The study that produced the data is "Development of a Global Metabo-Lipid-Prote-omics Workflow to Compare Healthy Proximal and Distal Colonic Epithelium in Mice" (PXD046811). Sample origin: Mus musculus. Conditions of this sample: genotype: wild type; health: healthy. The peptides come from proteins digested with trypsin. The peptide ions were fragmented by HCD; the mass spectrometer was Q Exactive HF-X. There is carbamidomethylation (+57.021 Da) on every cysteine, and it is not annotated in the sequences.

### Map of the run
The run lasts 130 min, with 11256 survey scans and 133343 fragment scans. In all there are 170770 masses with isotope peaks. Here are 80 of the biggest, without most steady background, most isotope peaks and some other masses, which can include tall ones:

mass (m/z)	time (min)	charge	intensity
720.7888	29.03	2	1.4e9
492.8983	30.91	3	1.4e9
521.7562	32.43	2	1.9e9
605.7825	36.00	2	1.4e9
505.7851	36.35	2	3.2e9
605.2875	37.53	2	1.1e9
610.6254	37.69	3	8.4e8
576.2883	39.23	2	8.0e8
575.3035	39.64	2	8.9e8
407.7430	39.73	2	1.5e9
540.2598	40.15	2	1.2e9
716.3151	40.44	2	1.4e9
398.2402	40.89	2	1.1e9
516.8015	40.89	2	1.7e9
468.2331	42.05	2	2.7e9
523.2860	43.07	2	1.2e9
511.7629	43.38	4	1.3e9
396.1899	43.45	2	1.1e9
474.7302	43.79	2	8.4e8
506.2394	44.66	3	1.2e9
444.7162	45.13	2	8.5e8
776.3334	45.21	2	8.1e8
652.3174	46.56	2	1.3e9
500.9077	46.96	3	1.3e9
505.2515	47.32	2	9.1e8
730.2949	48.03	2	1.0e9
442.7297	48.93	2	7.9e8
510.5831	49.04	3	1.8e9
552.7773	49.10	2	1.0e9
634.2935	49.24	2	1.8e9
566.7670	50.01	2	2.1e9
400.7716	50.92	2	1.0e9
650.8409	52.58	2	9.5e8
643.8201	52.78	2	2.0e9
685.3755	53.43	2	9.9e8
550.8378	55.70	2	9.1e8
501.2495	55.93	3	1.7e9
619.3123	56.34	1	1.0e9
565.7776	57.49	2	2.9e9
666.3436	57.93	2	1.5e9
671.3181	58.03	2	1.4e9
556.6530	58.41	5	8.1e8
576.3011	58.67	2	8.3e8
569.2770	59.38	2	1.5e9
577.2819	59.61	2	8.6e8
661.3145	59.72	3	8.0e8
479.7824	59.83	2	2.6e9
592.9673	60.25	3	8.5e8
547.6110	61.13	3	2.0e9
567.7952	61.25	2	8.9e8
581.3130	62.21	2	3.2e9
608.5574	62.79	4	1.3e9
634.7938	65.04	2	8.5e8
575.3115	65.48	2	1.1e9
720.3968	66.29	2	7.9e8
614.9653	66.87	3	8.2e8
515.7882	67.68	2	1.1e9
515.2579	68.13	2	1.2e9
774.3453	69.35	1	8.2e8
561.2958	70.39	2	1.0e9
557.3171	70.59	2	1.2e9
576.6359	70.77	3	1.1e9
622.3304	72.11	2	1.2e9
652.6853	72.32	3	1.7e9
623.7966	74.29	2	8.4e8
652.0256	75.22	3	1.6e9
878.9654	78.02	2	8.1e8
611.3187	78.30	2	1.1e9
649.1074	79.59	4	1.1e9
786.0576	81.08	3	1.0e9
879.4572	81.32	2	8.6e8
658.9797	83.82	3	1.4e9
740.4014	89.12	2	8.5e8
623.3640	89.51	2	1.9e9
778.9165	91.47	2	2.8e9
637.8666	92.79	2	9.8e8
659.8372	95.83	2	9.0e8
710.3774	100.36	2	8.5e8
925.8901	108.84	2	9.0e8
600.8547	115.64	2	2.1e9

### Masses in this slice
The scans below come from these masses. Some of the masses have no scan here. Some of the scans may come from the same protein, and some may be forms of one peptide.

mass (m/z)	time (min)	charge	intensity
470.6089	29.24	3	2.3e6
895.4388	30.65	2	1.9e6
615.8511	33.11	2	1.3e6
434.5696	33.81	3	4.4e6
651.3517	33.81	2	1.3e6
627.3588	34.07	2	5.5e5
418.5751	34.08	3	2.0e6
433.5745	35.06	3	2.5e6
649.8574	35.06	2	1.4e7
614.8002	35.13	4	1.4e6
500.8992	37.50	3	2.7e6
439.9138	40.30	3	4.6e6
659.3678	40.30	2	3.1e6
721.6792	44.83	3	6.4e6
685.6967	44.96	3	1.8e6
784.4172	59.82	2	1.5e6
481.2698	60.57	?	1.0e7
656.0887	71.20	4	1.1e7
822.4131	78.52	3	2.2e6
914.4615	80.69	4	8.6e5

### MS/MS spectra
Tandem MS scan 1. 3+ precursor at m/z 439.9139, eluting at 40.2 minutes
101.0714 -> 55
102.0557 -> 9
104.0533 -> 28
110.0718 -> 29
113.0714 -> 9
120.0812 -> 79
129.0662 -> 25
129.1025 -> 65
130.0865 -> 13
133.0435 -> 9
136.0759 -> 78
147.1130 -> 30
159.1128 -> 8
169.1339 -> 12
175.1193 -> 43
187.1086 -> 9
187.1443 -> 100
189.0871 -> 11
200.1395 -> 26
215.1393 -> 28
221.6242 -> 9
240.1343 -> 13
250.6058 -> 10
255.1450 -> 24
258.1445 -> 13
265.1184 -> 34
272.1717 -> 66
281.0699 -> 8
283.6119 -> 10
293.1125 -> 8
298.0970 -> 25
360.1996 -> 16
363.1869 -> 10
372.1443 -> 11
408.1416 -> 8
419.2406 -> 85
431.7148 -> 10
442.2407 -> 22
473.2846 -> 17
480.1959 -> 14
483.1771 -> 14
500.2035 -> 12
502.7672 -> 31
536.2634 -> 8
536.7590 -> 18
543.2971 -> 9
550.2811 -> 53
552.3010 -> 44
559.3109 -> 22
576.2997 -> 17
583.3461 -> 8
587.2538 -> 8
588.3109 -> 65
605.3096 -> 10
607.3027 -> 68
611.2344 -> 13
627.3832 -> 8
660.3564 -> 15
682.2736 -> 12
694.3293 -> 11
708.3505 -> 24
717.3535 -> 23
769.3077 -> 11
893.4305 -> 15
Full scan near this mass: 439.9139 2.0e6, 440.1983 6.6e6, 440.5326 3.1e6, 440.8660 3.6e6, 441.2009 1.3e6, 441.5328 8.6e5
Annotation:
147.1130: y1
363.1869: y3
559.3109: y5
660.3564: y6
502.7672: y9 2+
552.3010: y10 2+
215.1393: b2
129.1025: y1-H2O
130.0865: y1-NH3
258.1445: y2-H2O
543.2971: y10-H2O 2+
187.1443: a2
102.0557: imm(E)
Match: TLVSEKTPVSEK
Est. probability: 99%
Source protein: Ladinin-1 (Lad1, P57016)
Likely also present: GACHGQTGMFPR [z=3] - b2 129.0662, y1 175.1193, y2 272.1717, y3 419.2406, b5 483.1771, y4 550.2811, y5 607.3027, b6 611.2344, y6 708.3505, b8 769.3077, y8 893.4305

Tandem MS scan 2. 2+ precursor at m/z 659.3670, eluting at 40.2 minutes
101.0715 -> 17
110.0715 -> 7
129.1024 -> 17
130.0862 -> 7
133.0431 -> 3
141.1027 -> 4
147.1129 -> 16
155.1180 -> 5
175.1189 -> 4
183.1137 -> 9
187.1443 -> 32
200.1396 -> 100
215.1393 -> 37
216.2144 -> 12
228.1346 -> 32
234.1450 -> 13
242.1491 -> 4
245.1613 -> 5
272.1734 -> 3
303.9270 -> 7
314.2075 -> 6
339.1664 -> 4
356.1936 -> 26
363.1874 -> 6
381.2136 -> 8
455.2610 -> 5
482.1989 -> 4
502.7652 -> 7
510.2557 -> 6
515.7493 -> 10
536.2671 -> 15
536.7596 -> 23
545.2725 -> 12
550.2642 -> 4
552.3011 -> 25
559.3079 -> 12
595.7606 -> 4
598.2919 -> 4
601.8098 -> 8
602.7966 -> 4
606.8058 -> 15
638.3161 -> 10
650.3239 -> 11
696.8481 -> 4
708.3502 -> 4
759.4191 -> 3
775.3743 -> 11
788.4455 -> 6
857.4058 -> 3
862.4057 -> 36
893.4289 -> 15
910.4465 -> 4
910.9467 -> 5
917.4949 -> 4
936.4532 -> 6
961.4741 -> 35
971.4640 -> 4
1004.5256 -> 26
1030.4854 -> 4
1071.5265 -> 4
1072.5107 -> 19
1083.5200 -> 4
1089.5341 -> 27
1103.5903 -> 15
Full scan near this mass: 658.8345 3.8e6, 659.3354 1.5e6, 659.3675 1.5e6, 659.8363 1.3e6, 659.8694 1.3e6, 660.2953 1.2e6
The same neutral mass as scan 1, in a different charge state and at about the same time. The peaks in common include that scan's b2, y1, y3, y5, y9 2+ and y10 2+.
Annotation:
147.1129: y1
363.1874: y3
559.3079: y5
788.4455: y7
917.4949: y8
1004.5256: y9
502.7652: y9 2+
1103.5903: y10
552.3011: y10 2+
215.1393: b2
314.2075: b3
759.4191: b7
129.1024: y1-H2O
130.0862: y1-NH3
187.1443: a2
Match: TLVSEKTPVSEK
Est. probability: 99%
Source protein: Ladinin-1 (Lad1, P57016)
Likely also present: NIQVSHQEFSK [z=2] - b2 228.1346, y2 234.1450, b3 356.1936, y3 381.2136, b4 455.2610, y4 510.2557, y5 638.3161, y6 775.3743, y7 862.4057, b8 936.4532, y8 961.4741, b9 1083.5200, y9 1089.5341

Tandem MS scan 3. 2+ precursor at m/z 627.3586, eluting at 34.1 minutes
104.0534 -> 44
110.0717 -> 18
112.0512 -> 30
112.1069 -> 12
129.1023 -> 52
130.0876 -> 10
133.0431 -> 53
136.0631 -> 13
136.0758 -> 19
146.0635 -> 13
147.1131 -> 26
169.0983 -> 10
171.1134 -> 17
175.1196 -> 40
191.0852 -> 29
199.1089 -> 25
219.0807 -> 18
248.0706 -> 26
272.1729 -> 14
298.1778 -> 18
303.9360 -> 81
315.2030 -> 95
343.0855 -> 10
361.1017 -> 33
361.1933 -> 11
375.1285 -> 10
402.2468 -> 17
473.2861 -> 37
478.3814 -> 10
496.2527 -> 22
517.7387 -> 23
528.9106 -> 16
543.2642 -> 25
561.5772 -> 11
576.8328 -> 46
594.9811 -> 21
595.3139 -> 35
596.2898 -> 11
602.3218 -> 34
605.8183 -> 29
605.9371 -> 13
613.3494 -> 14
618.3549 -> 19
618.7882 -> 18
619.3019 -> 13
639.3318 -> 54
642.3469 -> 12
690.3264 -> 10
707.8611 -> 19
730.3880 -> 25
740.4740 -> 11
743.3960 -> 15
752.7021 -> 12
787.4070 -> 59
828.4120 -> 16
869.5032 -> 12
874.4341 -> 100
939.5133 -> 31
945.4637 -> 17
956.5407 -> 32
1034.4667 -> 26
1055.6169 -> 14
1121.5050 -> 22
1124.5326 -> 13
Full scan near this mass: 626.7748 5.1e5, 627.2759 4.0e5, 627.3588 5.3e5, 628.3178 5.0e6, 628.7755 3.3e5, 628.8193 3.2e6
Annotation:
147.1131: y1
315.2030: y3
740.4740: y7
869.5032: y8
956.5407: y9
1055.6169: y10
576.8328: y11 2+
199.1089: b2
298.1778: b3
642.3469: b6
743.3960: b7
939.5133: b9
129.1023: y1-H2O
130.0876: y1-NH3
171.1134: a2
618.3549: p-H2O 2+
Match: TPVSEKTPVPAK
Est. probability: 99%
Source protein: Ladinin-1 (Lad1, P57016)

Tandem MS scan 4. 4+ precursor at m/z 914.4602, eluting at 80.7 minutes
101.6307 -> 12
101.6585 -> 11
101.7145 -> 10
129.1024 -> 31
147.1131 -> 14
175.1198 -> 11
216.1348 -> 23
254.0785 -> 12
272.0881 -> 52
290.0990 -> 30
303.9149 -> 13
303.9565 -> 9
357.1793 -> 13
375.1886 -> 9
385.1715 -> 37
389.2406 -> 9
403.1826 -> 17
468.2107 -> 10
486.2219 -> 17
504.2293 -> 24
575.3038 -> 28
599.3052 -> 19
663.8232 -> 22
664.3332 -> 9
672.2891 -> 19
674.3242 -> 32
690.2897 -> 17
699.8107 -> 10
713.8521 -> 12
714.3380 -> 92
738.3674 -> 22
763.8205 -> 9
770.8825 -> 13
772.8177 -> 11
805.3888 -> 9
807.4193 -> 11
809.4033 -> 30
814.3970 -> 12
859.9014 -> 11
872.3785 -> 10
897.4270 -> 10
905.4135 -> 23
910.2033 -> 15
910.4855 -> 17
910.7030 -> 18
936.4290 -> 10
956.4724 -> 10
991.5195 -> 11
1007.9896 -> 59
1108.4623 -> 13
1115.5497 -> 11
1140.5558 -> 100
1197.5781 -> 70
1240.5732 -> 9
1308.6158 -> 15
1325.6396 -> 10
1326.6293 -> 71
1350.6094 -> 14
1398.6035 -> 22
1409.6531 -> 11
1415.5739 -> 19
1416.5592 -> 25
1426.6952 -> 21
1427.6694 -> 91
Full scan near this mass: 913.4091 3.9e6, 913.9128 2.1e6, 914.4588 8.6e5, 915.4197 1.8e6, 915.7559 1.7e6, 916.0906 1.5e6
Annotation:
175.1198: y1
991.5195: y8
1350.6094: y11
1007.9896: y18 2+
1115.5497: y20 2+
599.3052: b11 2+
1326.6293: b12
663.8232: b12 2+
807.4193: b23 3+
910.2033: p-NH3 4+
Match: SVERLPSVEEAEVSKPSPPASKDEDEDFQAILR
Est. probability: 90%
Source protein: Ladinin-1 (Lad1, P57016)
Likely also present: DSSITQGPSFAYGELEK [z=2] - y1 147.1131, b3 290.0990, y3 389.2406, b4 403.1826, b5 504.2293, y5 575.3038, y6 738.3674, y7 809.4033, y8 956.4724, y10 1140.5558, y11 1197.5781, y12 1325.6396

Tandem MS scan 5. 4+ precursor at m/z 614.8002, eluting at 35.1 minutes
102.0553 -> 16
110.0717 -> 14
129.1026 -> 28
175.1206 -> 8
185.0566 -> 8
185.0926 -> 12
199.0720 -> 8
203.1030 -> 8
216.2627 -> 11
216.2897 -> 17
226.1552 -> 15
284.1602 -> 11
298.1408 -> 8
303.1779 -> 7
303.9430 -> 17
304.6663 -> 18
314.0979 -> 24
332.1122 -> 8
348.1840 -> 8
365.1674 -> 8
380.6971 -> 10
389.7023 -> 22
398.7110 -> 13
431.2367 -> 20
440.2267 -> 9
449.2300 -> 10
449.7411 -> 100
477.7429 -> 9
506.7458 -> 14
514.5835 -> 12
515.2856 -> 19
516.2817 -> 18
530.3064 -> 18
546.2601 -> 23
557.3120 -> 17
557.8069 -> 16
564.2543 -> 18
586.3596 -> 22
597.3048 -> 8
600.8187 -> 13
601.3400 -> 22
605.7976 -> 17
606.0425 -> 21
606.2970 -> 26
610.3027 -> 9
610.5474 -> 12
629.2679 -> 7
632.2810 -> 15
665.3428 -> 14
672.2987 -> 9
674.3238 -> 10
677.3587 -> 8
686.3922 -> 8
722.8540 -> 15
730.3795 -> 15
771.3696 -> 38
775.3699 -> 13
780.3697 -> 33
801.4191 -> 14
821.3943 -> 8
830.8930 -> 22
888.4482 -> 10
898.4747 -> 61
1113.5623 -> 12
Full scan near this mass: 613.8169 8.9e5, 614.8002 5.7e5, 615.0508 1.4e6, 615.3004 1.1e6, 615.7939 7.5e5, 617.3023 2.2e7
Annotation:
175.1206: y1
303.1779: y2
431.2367: y4
546.2601: y5
674.3238: y6
775.3699: y7
888.4482: y8
557.3120: y10 2+
600.8187: y11 2+
665.3428: y12 2+
722.8540: y13 2+
780.3697: y14 2+
830.8930: y15 2+
304.6663: b5 2+
348.1840: b6 2+
398.7110: b7 2+
449.2300: b8 2+
506.7458: b9 2+
564.2543: b10 2+
672.2987: b12 2+
771.3696: y14-H2O 2+
677.3587: b6-H2O
389.7023: b7-H2O 2+
440.2267: b8-H2O 2+
610.3027: p-H2O 4+
610.5474: p-NH3 4+
314.0979: int TDD-H2O
332.1122: int TDD
102.0553: imm(E)
110.0717: imm(H)
Match: HRNLSSTTDDESPKLTQN(+0.98)GAQR
Est. probability: 99%
Source protein: Ladinin-1 (Lad1, P57016)

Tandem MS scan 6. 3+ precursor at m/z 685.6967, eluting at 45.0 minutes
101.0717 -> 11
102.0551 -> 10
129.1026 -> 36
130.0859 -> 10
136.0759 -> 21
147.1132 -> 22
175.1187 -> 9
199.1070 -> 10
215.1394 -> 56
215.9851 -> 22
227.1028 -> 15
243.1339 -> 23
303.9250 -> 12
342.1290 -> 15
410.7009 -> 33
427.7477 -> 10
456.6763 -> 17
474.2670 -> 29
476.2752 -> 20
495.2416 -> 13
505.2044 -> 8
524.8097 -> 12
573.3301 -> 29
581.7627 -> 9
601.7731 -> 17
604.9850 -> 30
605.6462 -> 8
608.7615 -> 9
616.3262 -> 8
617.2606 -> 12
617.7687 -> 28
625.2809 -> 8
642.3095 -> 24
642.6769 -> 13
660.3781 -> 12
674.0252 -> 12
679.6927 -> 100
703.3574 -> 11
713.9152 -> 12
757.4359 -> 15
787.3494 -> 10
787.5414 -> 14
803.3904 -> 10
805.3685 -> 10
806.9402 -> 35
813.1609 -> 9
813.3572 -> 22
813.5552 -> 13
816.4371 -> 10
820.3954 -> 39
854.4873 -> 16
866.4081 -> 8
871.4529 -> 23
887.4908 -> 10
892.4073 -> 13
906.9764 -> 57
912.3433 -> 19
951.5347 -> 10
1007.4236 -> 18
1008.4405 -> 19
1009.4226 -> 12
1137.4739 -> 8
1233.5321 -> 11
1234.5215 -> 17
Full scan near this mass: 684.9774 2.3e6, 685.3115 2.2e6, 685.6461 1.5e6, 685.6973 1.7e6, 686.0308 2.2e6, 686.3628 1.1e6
Annotation:
147.1132: y1
474.2670: y4
573.3301: y5
713.9152: y12 2+
806.9402: y14 2+
871.4529: y15 2+
906.9764: y16 2+
604.9850: y16 3+
642.6769: y17 3+
243.1339: b2
129.1026: y1-H2O
130.0859: y1-NH3
102.0551: a1
215.1394: a2
679.6927: p-H2O 3+
101.0717: imm(Q)
Match: ELAEGEKRLPEETVAQQK
Est. probability: 90%
Source protein: Ladinin-1 (Lad1, P57016)
Likely also present: RKYQEDPEDSYFSSSSK [z=3] - y5 495.2416, y6 642.3095, y7 805.3685, b6 820.3954, y8 892.4073, y11 1233.5321

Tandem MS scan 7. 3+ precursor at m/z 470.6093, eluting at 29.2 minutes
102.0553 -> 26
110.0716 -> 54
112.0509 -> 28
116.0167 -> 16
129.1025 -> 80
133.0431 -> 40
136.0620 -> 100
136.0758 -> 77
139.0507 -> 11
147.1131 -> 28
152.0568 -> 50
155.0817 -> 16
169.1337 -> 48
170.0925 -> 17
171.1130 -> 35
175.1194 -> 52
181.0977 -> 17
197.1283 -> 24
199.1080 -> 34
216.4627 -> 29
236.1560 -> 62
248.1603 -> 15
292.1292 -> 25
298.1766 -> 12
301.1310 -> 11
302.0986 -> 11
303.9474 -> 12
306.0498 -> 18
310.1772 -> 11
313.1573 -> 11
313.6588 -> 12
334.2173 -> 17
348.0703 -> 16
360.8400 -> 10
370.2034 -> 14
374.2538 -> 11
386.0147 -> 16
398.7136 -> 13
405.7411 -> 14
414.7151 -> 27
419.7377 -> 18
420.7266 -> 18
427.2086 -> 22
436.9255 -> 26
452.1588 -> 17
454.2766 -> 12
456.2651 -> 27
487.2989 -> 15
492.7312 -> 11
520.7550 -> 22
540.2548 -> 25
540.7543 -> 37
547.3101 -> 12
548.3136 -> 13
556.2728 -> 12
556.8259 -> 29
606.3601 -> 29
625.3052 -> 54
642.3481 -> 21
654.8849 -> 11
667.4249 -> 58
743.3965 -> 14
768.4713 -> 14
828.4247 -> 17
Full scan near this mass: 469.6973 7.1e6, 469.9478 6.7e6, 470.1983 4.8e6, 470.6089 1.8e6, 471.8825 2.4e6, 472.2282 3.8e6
Relative to scan 3, the neutral mass is about 156.10 Da heavier. The peaks in common include that scan's b2, b3, b6 and b7. Shifted by that mass, divided by the ion's charge: scan 3's y11 2+ to 654.8849 (y12 2+ here).
Annotation:
175.1194: y1
374.2538: y3
236.1560: y4 2+
667.4249: y6
334.2173: y6 2+
768.4713: y7
556.8259: y10 2+
606.3601: y11 2+
654.8849: y12 2+
436.9255: y12 3+
199.1080: b2
298.1766: b3
642.3481: b6
743.3965: b7
420.7266: b8 2+
454.2766: y4-NH3
548.3136: y10-NH3 2+
181.0977: b2-H2O
171.1130: a2
102.0553: imm(E)
Match: TPVSEKTPVPAKR
Est. probability: 99%
Source protein: Ladinin-1 (Lad1, P57016)

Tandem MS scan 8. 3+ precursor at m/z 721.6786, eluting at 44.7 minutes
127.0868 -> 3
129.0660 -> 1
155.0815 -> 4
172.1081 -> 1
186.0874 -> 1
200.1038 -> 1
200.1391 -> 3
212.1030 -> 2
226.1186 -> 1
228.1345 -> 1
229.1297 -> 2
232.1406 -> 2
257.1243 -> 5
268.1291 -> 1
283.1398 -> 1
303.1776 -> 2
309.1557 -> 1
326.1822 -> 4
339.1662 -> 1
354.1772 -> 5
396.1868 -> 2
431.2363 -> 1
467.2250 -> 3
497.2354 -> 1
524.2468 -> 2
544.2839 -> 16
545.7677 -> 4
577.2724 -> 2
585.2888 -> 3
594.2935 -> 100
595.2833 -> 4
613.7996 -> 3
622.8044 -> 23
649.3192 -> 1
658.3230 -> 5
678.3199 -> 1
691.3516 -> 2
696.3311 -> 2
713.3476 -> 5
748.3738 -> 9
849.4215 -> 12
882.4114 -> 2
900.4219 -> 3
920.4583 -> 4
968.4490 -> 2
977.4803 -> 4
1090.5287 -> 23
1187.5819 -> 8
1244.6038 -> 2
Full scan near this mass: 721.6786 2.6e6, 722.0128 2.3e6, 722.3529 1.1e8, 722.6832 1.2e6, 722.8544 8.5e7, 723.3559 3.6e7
Annotation:
303.1776: y2
431.2363: y4
968.4490: y18 2+
228.1345: b2
200.1391: a2
Match: NLSSTTDDESPKLTQN(+0.98)GAQR
Est. probability: 35%
Source protein: Ladinin-1 (Lad1, P57016), if the peptide is right

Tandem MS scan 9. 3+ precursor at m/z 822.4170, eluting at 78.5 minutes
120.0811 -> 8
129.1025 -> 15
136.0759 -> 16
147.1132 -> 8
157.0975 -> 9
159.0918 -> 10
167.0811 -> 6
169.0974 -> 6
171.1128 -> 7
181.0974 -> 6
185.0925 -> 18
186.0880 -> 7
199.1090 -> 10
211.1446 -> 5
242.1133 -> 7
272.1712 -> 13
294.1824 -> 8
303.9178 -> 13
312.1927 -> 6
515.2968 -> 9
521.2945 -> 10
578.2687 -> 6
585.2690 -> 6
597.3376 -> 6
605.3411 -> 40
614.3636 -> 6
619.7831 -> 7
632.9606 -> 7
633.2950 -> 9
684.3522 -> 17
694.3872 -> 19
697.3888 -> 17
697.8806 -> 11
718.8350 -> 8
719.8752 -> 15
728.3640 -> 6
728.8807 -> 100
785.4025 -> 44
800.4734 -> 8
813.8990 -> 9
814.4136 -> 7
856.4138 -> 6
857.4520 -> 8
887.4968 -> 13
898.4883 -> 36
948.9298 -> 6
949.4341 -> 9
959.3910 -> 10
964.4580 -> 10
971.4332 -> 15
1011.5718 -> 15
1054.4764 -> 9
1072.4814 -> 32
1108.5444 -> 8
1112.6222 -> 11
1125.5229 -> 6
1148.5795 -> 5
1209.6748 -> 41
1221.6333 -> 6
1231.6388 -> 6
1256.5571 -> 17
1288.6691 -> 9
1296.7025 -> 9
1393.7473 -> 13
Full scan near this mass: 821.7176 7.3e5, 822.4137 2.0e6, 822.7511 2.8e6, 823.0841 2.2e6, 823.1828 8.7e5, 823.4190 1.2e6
Annotation:
147.1132: y1
521.2945: y5
684.3522: y6
785.4025: y7
898.4883: y8
1011.5718: y9
1112.6222: y10
1209.6748: y11
605.3411: y11 2+
1296.7025: y12
1393.7473: y13
697.3888: y13 2+
211.1446: b2
856.4138: b8
971.4332: b9
1072.4814: b10
585.2690: b11 2+
1256.5571: b12
129.1025: y1-H2O
1054.4764: b10-H2O
619.7831: b12-H2O 2+
718.8350: b14-H2O 2+
964.4580: b18-NH3 2+
157.0975: int PS-CO
167.0811: int PS-H2O
171.1128: int TP-CO
181.0974: int TP-H2O
185.0925: int PS
199.1090: int TP
294.1824: int PTL-H2O
312.1927: int PTL
136.0759: imm(Y)
Match: IPSKDEDADTPSPTLLTYSSSLK
Est. probability: 99%
Source protein: Ladinin-1 (Lad1, P57016)

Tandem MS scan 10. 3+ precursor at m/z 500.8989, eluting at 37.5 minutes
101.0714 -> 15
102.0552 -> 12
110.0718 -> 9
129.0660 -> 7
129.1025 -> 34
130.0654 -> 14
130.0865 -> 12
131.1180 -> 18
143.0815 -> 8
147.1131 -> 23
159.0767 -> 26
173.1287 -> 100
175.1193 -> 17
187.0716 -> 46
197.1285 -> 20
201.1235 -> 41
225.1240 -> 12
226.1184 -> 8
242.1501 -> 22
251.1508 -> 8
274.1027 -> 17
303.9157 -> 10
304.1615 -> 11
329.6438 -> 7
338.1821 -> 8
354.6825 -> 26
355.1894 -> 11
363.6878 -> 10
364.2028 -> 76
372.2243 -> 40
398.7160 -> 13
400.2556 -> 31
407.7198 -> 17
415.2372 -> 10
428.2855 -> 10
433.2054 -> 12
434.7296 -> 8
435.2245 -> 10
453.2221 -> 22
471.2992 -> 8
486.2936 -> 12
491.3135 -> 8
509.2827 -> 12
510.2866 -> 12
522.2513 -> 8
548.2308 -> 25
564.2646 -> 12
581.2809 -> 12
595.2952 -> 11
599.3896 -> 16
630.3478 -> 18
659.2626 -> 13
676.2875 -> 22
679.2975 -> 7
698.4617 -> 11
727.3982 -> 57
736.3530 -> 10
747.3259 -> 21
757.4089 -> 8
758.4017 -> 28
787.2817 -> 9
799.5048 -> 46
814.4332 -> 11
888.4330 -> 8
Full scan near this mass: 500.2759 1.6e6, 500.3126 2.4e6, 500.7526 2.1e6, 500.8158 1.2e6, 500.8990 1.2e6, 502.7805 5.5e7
Annotation:
175.1193: y1
304.1615: y2
433.2054: y3
548.2308: y4
676.2875: y5
747.3259: y6
659.2626: y5-NH3
329.6438: y5-H2O 2+
453.2221: b4-H2O
736.3530: b6-H2O
102.0552: a1
101.0714: imm(Q)
Match: EQRGPWAQDEER
Est. probability: 90%
Source protein: Ladinin-1 (Lad1, P57016)
Likely also present: DASPGSPLEK [z=2] - y1 147.1131, b2 187.0716, b3 274.1027, y4 486.2936, y6 630.3478, y7 727.3982, y8 814.4332

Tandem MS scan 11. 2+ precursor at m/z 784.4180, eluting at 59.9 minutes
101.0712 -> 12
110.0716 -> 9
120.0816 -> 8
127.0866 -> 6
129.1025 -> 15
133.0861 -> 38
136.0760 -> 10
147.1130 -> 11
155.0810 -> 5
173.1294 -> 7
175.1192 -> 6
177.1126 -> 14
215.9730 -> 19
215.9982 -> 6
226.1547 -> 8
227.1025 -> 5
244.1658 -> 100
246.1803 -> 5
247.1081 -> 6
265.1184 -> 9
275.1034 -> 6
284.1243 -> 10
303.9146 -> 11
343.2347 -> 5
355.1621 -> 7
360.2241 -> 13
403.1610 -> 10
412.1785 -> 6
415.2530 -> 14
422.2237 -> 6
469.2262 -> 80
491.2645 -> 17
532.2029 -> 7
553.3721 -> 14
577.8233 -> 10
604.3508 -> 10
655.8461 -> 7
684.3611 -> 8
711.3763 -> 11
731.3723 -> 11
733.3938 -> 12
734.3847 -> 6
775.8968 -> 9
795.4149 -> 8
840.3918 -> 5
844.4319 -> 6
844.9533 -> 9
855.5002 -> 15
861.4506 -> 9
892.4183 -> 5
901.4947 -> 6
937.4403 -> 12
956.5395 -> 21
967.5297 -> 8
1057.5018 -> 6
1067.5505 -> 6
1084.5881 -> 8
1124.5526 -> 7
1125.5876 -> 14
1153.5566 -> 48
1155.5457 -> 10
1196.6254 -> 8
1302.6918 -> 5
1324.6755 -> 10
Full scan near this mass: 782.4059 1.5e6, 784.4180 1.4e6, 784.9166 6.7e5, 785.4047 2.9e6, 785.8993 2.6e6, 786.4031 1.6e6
Annotation:
147.1130: y1
244.1658: y2
343.2347: y3
553.3721: y5
855.5002: y8
956.5395: y9
655.8461: y12 2+
684.3611: y13 2+
1324.6755: b13
129.1025: y1-H2O
226.1547: y2-H2O
1196.6254: y11-NH3
173.1294: a2
284.1243: int GPE
355.1621: int PEQ
101.0712: imm(Q)
Match: SLGPEQTSSQPLVPK
Est. probability: 99%
Source protein: Ladinin-1 (Lad1, P57016)

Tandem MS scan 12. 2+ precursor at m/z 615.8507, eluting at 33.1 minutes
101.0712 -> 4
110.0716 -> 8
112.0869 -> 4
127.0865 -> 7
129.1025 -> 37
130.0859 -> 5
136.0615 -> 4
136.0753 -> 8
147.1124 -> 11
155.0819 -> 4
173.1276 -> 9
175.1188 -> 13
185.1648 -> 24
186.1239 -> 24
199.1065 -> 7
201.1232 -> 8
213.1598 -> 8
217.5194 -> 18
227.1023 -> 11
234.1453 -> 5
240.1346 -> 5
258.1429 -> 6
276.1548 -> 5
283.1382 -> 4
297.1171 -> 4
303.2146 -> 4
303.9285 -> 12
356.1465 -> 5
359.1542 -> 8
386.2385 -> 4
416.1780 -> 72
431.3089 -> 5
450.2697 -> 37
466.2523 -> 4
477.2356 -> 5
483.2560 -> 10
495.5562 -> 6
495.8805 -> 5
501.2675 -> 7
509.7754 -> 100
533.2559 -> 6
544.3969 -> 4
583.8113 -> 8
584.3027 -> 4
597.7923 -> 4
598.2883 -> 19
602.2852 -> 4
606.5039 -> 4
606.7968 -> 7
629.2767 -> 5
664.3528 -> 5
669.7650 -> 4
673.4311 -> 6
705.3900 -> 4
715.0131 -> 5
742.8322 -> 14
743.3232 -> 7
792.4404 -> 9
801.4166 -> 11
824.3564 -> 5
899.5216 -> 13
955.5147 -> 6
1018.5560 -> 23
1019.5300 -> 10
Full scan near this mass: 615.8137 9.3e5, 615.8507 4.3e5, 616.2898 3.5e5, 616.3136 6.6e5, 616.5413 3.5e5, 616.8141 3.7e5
Annotation:
147.1124: y1
276.1548: y2
664.3528: y6
792.4404: y7
1018.5560: y9
509.7754: y9 2+
213.1598: b2
129.1025: y1-H2O
130.0859: y1-NH3
258.1429: y2-H2O
501.2675: y9-NH3 2+
185.1648: a2
Match: LVPEKTSVTEK
Est. probability: 95%
Source protein: Ladinin-1 (Lad1, P57016)

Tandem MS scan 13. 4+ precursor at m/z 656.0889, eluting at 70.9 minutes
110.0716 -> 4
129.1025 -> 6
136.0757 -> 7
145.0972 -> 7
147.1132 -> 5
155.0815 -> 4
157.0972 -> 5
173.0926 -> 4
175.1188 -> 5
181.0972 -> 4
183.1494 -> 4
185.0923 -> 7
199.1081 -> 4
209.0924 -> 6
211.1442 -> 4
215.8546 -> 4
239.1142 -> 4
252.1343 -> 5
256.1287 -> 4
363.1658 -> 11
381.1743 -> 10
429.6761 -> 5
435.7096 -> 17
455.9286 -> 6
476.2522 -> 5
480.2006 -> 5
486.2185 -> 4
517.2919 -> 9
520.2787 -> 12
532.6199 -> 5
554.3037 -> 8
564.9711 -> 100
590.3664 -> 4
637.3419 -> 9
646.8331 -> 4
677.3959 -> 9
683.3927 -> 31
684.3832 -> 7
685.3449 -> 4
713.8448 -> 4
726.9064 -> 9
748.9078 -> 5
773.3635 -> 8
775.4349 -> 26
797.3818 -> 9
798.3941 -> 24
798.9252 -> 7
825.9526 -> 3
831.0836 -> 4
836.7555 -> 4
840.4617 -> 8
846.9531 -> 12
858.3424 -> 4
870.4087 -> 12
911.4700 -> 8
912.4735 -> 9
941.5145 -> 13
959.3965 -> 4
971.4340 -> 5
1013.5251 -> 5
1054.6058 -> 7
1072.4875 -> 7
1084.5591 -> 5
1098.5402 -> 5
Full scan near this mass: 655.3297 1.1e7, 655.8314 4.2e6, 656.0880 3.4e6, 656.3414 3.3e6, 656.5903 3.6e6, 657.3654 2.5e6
Compared with scan 9, the neutral mass is about 156.10 Da heavier. Shared peaks include scan 9's b2, b9 and b10. Shifted by that mass, divided by the ion's charge: scan 9's y5 to 677.3959 (y6 here), y6 to 840.4617 (y7 here), y7 to 941.5145 (y8 here), y8 to 1054.6058 (y9 here), y11 2+ to 683.3927 (y12 2+ here).
Annotation:
175.1188: y1
590.3664: y5
677.3959: y6
840.4617: y7
941.5145: y8
1054.6058: y9
683.3927: y12 2+
455.9286: y12 3+
726.9064: y13 2+
775.4349: y14 2+
517.2919: y14 3+
825.9526: y15 2+
1098.5402: y20 2+
836.7555: y23 3+
211.1442: b2
971.4340: b9
486.2185: b9 2+
1072.4875: b10
183.1494: a2
136.0757: imm(Y)
Match: IPSKDEDADTPSPTLLTYSSSLKR
Est. probability: 99%
Source protein: Ladinin-1 (Lad1, P57016)

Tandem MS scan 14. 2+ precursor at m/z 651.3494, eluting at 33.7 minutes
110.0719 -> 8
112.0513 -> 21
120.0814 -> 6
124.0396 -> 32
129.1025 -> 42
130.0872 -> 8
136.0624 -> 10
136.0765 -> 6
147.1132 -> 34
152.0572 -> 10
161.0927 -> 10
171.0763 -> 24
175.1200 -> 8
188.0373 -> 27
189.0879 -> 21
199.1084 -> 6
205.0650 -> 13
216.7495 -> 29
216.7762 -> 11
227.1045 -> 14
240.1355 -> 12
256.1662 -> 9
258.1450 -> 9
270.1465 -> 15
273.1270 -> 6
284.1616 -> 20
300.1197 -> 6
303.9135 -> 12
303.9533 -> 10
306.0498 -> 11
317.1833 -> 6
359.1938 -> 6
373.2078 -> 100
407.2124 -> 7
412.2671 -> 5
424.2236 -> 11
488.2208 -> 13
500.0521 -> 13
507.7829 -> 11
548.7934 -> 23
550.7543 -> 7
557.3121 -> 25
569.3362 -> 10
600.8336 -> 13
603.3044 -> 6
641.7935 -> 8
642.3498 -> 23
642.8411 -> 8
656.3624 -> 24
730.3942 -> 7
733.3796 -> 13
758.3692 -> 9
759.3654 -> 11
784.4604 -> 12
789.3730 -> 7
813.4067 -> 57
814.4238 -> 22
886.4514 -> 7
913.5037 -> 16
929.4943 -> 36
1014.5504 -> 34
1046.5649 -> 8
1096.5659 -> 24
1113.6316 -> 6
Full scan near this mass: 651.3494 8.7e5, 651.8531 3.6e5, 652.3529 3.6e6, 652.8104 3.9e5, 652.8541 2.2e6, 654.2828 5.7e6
Annotation:
147.1132: y1
373.2078: y3
569.3362: y5
656.3624: y6
784.4604: y7
913.5037: y8
1014.5504: y9
507.7829: y9 2+
1113.6316: y10
557.3121: y10 2+
600.8336: y11 2+
189.0879: b2
733.3796: b7
929.4943: b9
129.1025: y1-H2O
130.0872: y1-NH3
258.1450: y2-H2O
548.7934: y10-NH3 2+
171.0763: b2-H2O
270.1465: b3-H2O
813.4067: b8-NH3
161.0927: a2
642.3498: p-H2O 2+
642.8411: p-NH3 2+
199.1084: int PE-CO
227.1045: int PE
284.1616: int SPV
359.1938: int TEK
Match: TSVTEKSPVPEK
Est. probability: 99%
Source protein: Ladinin-1 (Lad1, P57016)

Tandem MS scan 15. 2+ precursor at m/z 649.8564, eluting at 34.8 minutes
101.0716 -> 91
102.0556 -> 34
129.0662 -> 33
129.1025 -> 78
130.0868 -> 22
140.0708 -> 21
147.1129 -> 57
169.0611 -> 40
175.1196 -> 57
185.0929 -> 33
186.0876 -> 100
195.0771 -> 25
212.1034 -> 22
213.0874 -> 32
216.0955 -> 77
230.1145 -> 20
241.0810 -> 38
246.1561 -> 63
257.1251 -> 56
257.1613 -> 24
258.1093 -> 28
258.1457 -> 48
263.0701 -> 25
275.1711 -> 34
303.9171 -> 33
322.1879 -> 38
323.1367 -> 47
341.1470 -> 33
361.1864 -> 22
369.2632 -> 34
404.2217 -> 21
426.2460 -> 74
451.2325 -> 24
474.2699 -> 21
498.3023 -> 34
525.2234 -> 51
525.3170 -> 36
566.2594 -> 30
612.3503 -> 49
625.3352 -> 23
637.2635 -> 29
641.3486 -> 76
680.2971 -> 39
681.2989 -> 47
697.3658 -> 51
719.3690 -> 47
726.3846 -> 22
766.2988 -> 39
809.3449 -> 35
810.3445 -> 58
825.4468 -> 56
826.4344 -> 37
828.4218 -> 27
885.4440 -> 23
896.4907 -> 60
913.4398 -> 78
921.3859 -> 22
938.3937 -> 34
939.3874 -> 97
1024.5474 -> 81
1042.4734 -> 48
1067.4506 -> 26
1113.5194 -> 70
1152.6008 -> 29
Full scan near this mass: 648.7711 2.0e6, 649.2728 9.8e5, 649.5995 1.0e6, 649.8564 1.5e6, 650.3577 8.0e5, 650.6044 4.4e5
Annotation:
147.1129: y1
275.1711: y2
474.2699: y4
625.3352: b5
726.3846: b6
825.4468: b7
896.4907: b8
1024.5474: b9
1152.6008: b10
129.1025: y1-H2O
130.0868: y1-NH3
257.1613: y2-H2O
258.1457: y2-NH3
404.2217: b7-H2O 2+
641.3486: p-NH3 2+
101.0716: imm(Q)
102.0556: imm(E)
Match: RLPEETVAQQK
Est. probability: 99%
Source protein: Ladinin-1 (Lad1, P57016)
Likely also present: ETQEENDEFR [z=2] - y1 175.1196, y2 322.1879, y3 451.2325, y4 566.2594, y6 809.3449, y7 938.3937

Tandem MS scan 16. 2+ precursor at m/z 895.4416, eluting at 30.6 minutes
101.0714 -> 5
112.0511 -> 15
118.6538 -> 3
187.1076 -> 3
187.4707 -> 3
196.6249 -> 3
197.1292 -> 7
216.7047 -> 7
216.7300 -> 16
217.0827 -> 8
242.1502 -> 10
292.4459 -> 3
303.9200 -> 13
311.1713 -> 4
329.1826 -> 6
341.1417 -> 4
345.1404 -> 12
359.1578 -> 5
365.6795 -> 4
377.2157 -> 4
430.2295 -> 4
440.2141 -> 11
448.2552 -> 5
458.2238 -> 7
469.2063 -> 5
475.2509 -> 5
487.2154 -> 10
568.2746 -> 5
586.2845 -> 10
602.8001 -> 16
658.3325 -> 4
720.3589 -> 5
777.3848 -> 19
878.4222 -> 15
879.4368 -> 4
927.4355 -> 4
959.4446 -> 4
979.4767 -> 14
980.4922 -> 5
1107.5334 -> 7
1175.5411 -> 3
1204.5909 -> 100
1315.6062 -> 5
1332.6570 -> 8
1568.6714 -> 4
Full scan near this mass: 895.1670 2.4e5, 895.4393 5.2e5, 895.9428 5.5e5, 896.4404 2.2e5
Annotation:
377.2157: y3
448.2552: y4
720.3589: y7
777.3848: y8
878.4222: y9
979.4767: y10
1107.5334: y11
1204.5909: y12
602.8001: y12 2+
1332.6570: y13
242.1502: b3
329.1826: b4
458.2238: b5
586.2845: b6
1315.6062: y13-NH3
311.1713: b4-H2O
440.2141: b5-H2O
568.2746: b6-H2O
430.2295: a5
187.1076: int VS
217.0827: int SE
345.1404: int SEQ
101.0714: imm(Q)
Match: AAVSEQPQTTGGSQATTR
Est. probability: 99%
Source protein: Ladinin-1 (Lad1, P57016)

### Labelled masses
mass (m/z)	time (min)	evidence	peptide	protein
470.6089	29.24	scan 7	TPVSEKTPVPAKR	Lad1
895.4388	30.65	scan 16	AAVSEQPQTTGGSQATTR	Lad1
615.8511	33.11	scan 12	LVPEKTSVTEK	Lad1
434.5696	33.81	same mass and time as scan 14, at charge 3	TSVTEKSPVPEK	Lad1
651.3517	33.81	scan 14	TSVTEKSPVPEK	Lad1
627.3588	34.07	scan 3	TPVSEKTPVPAK	Lad1
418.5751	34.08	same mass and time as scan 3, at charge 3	TPVSEKTPVPAK	Lad1
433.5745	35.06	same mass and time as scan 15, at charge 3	RLPEETVAQQK	Lad1
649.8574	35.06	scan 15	RLPEETVAQQK	Lad1
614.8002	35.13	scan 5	HRNLSSTTDDESPKLTQN(+0.98)GAQR	Lad1
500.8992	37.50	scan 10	EQRGPWAQDEER	Lad1
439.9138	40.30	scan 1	TLVSEKTPVSEK	Lad1
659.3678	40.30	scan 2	TLVSEKTPVSEK	Lad1
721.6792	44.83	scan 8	NLSSTTDDESPKLTQN(+0.98)GAQR (only a guess)	Lad1, if the peptide is right
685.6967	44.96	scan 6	ELAEGEKRLPEETVAQQK	Lad1
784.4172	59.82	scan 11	SLGPEQTSSQPLVPK	Lad1
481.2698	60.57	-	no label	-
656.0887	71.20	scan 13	IPSKDEDADTPSPTLLTYSSSLKR	Lad1
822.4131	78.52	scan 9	IPSKDEDADTPSPTLLTYSSSLK	Lad1
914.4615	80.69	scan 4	SVERLPSVEEAEVSKPSPPASKDEDEDFQAILR	Lad1

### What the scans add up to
- Scans 1, 2, 3, 4, 5, 6, 7, 9, 10, 11, 12, 13, 14, 15 and 16: 14 peptides of Ladinin-1 (Lad1, P57016). These scans cover residues 34-88, 119-133, 147-158, 163-199, 229-245, 300-317 and 356-379 of its 528 residues. Scan 8 may belong here too.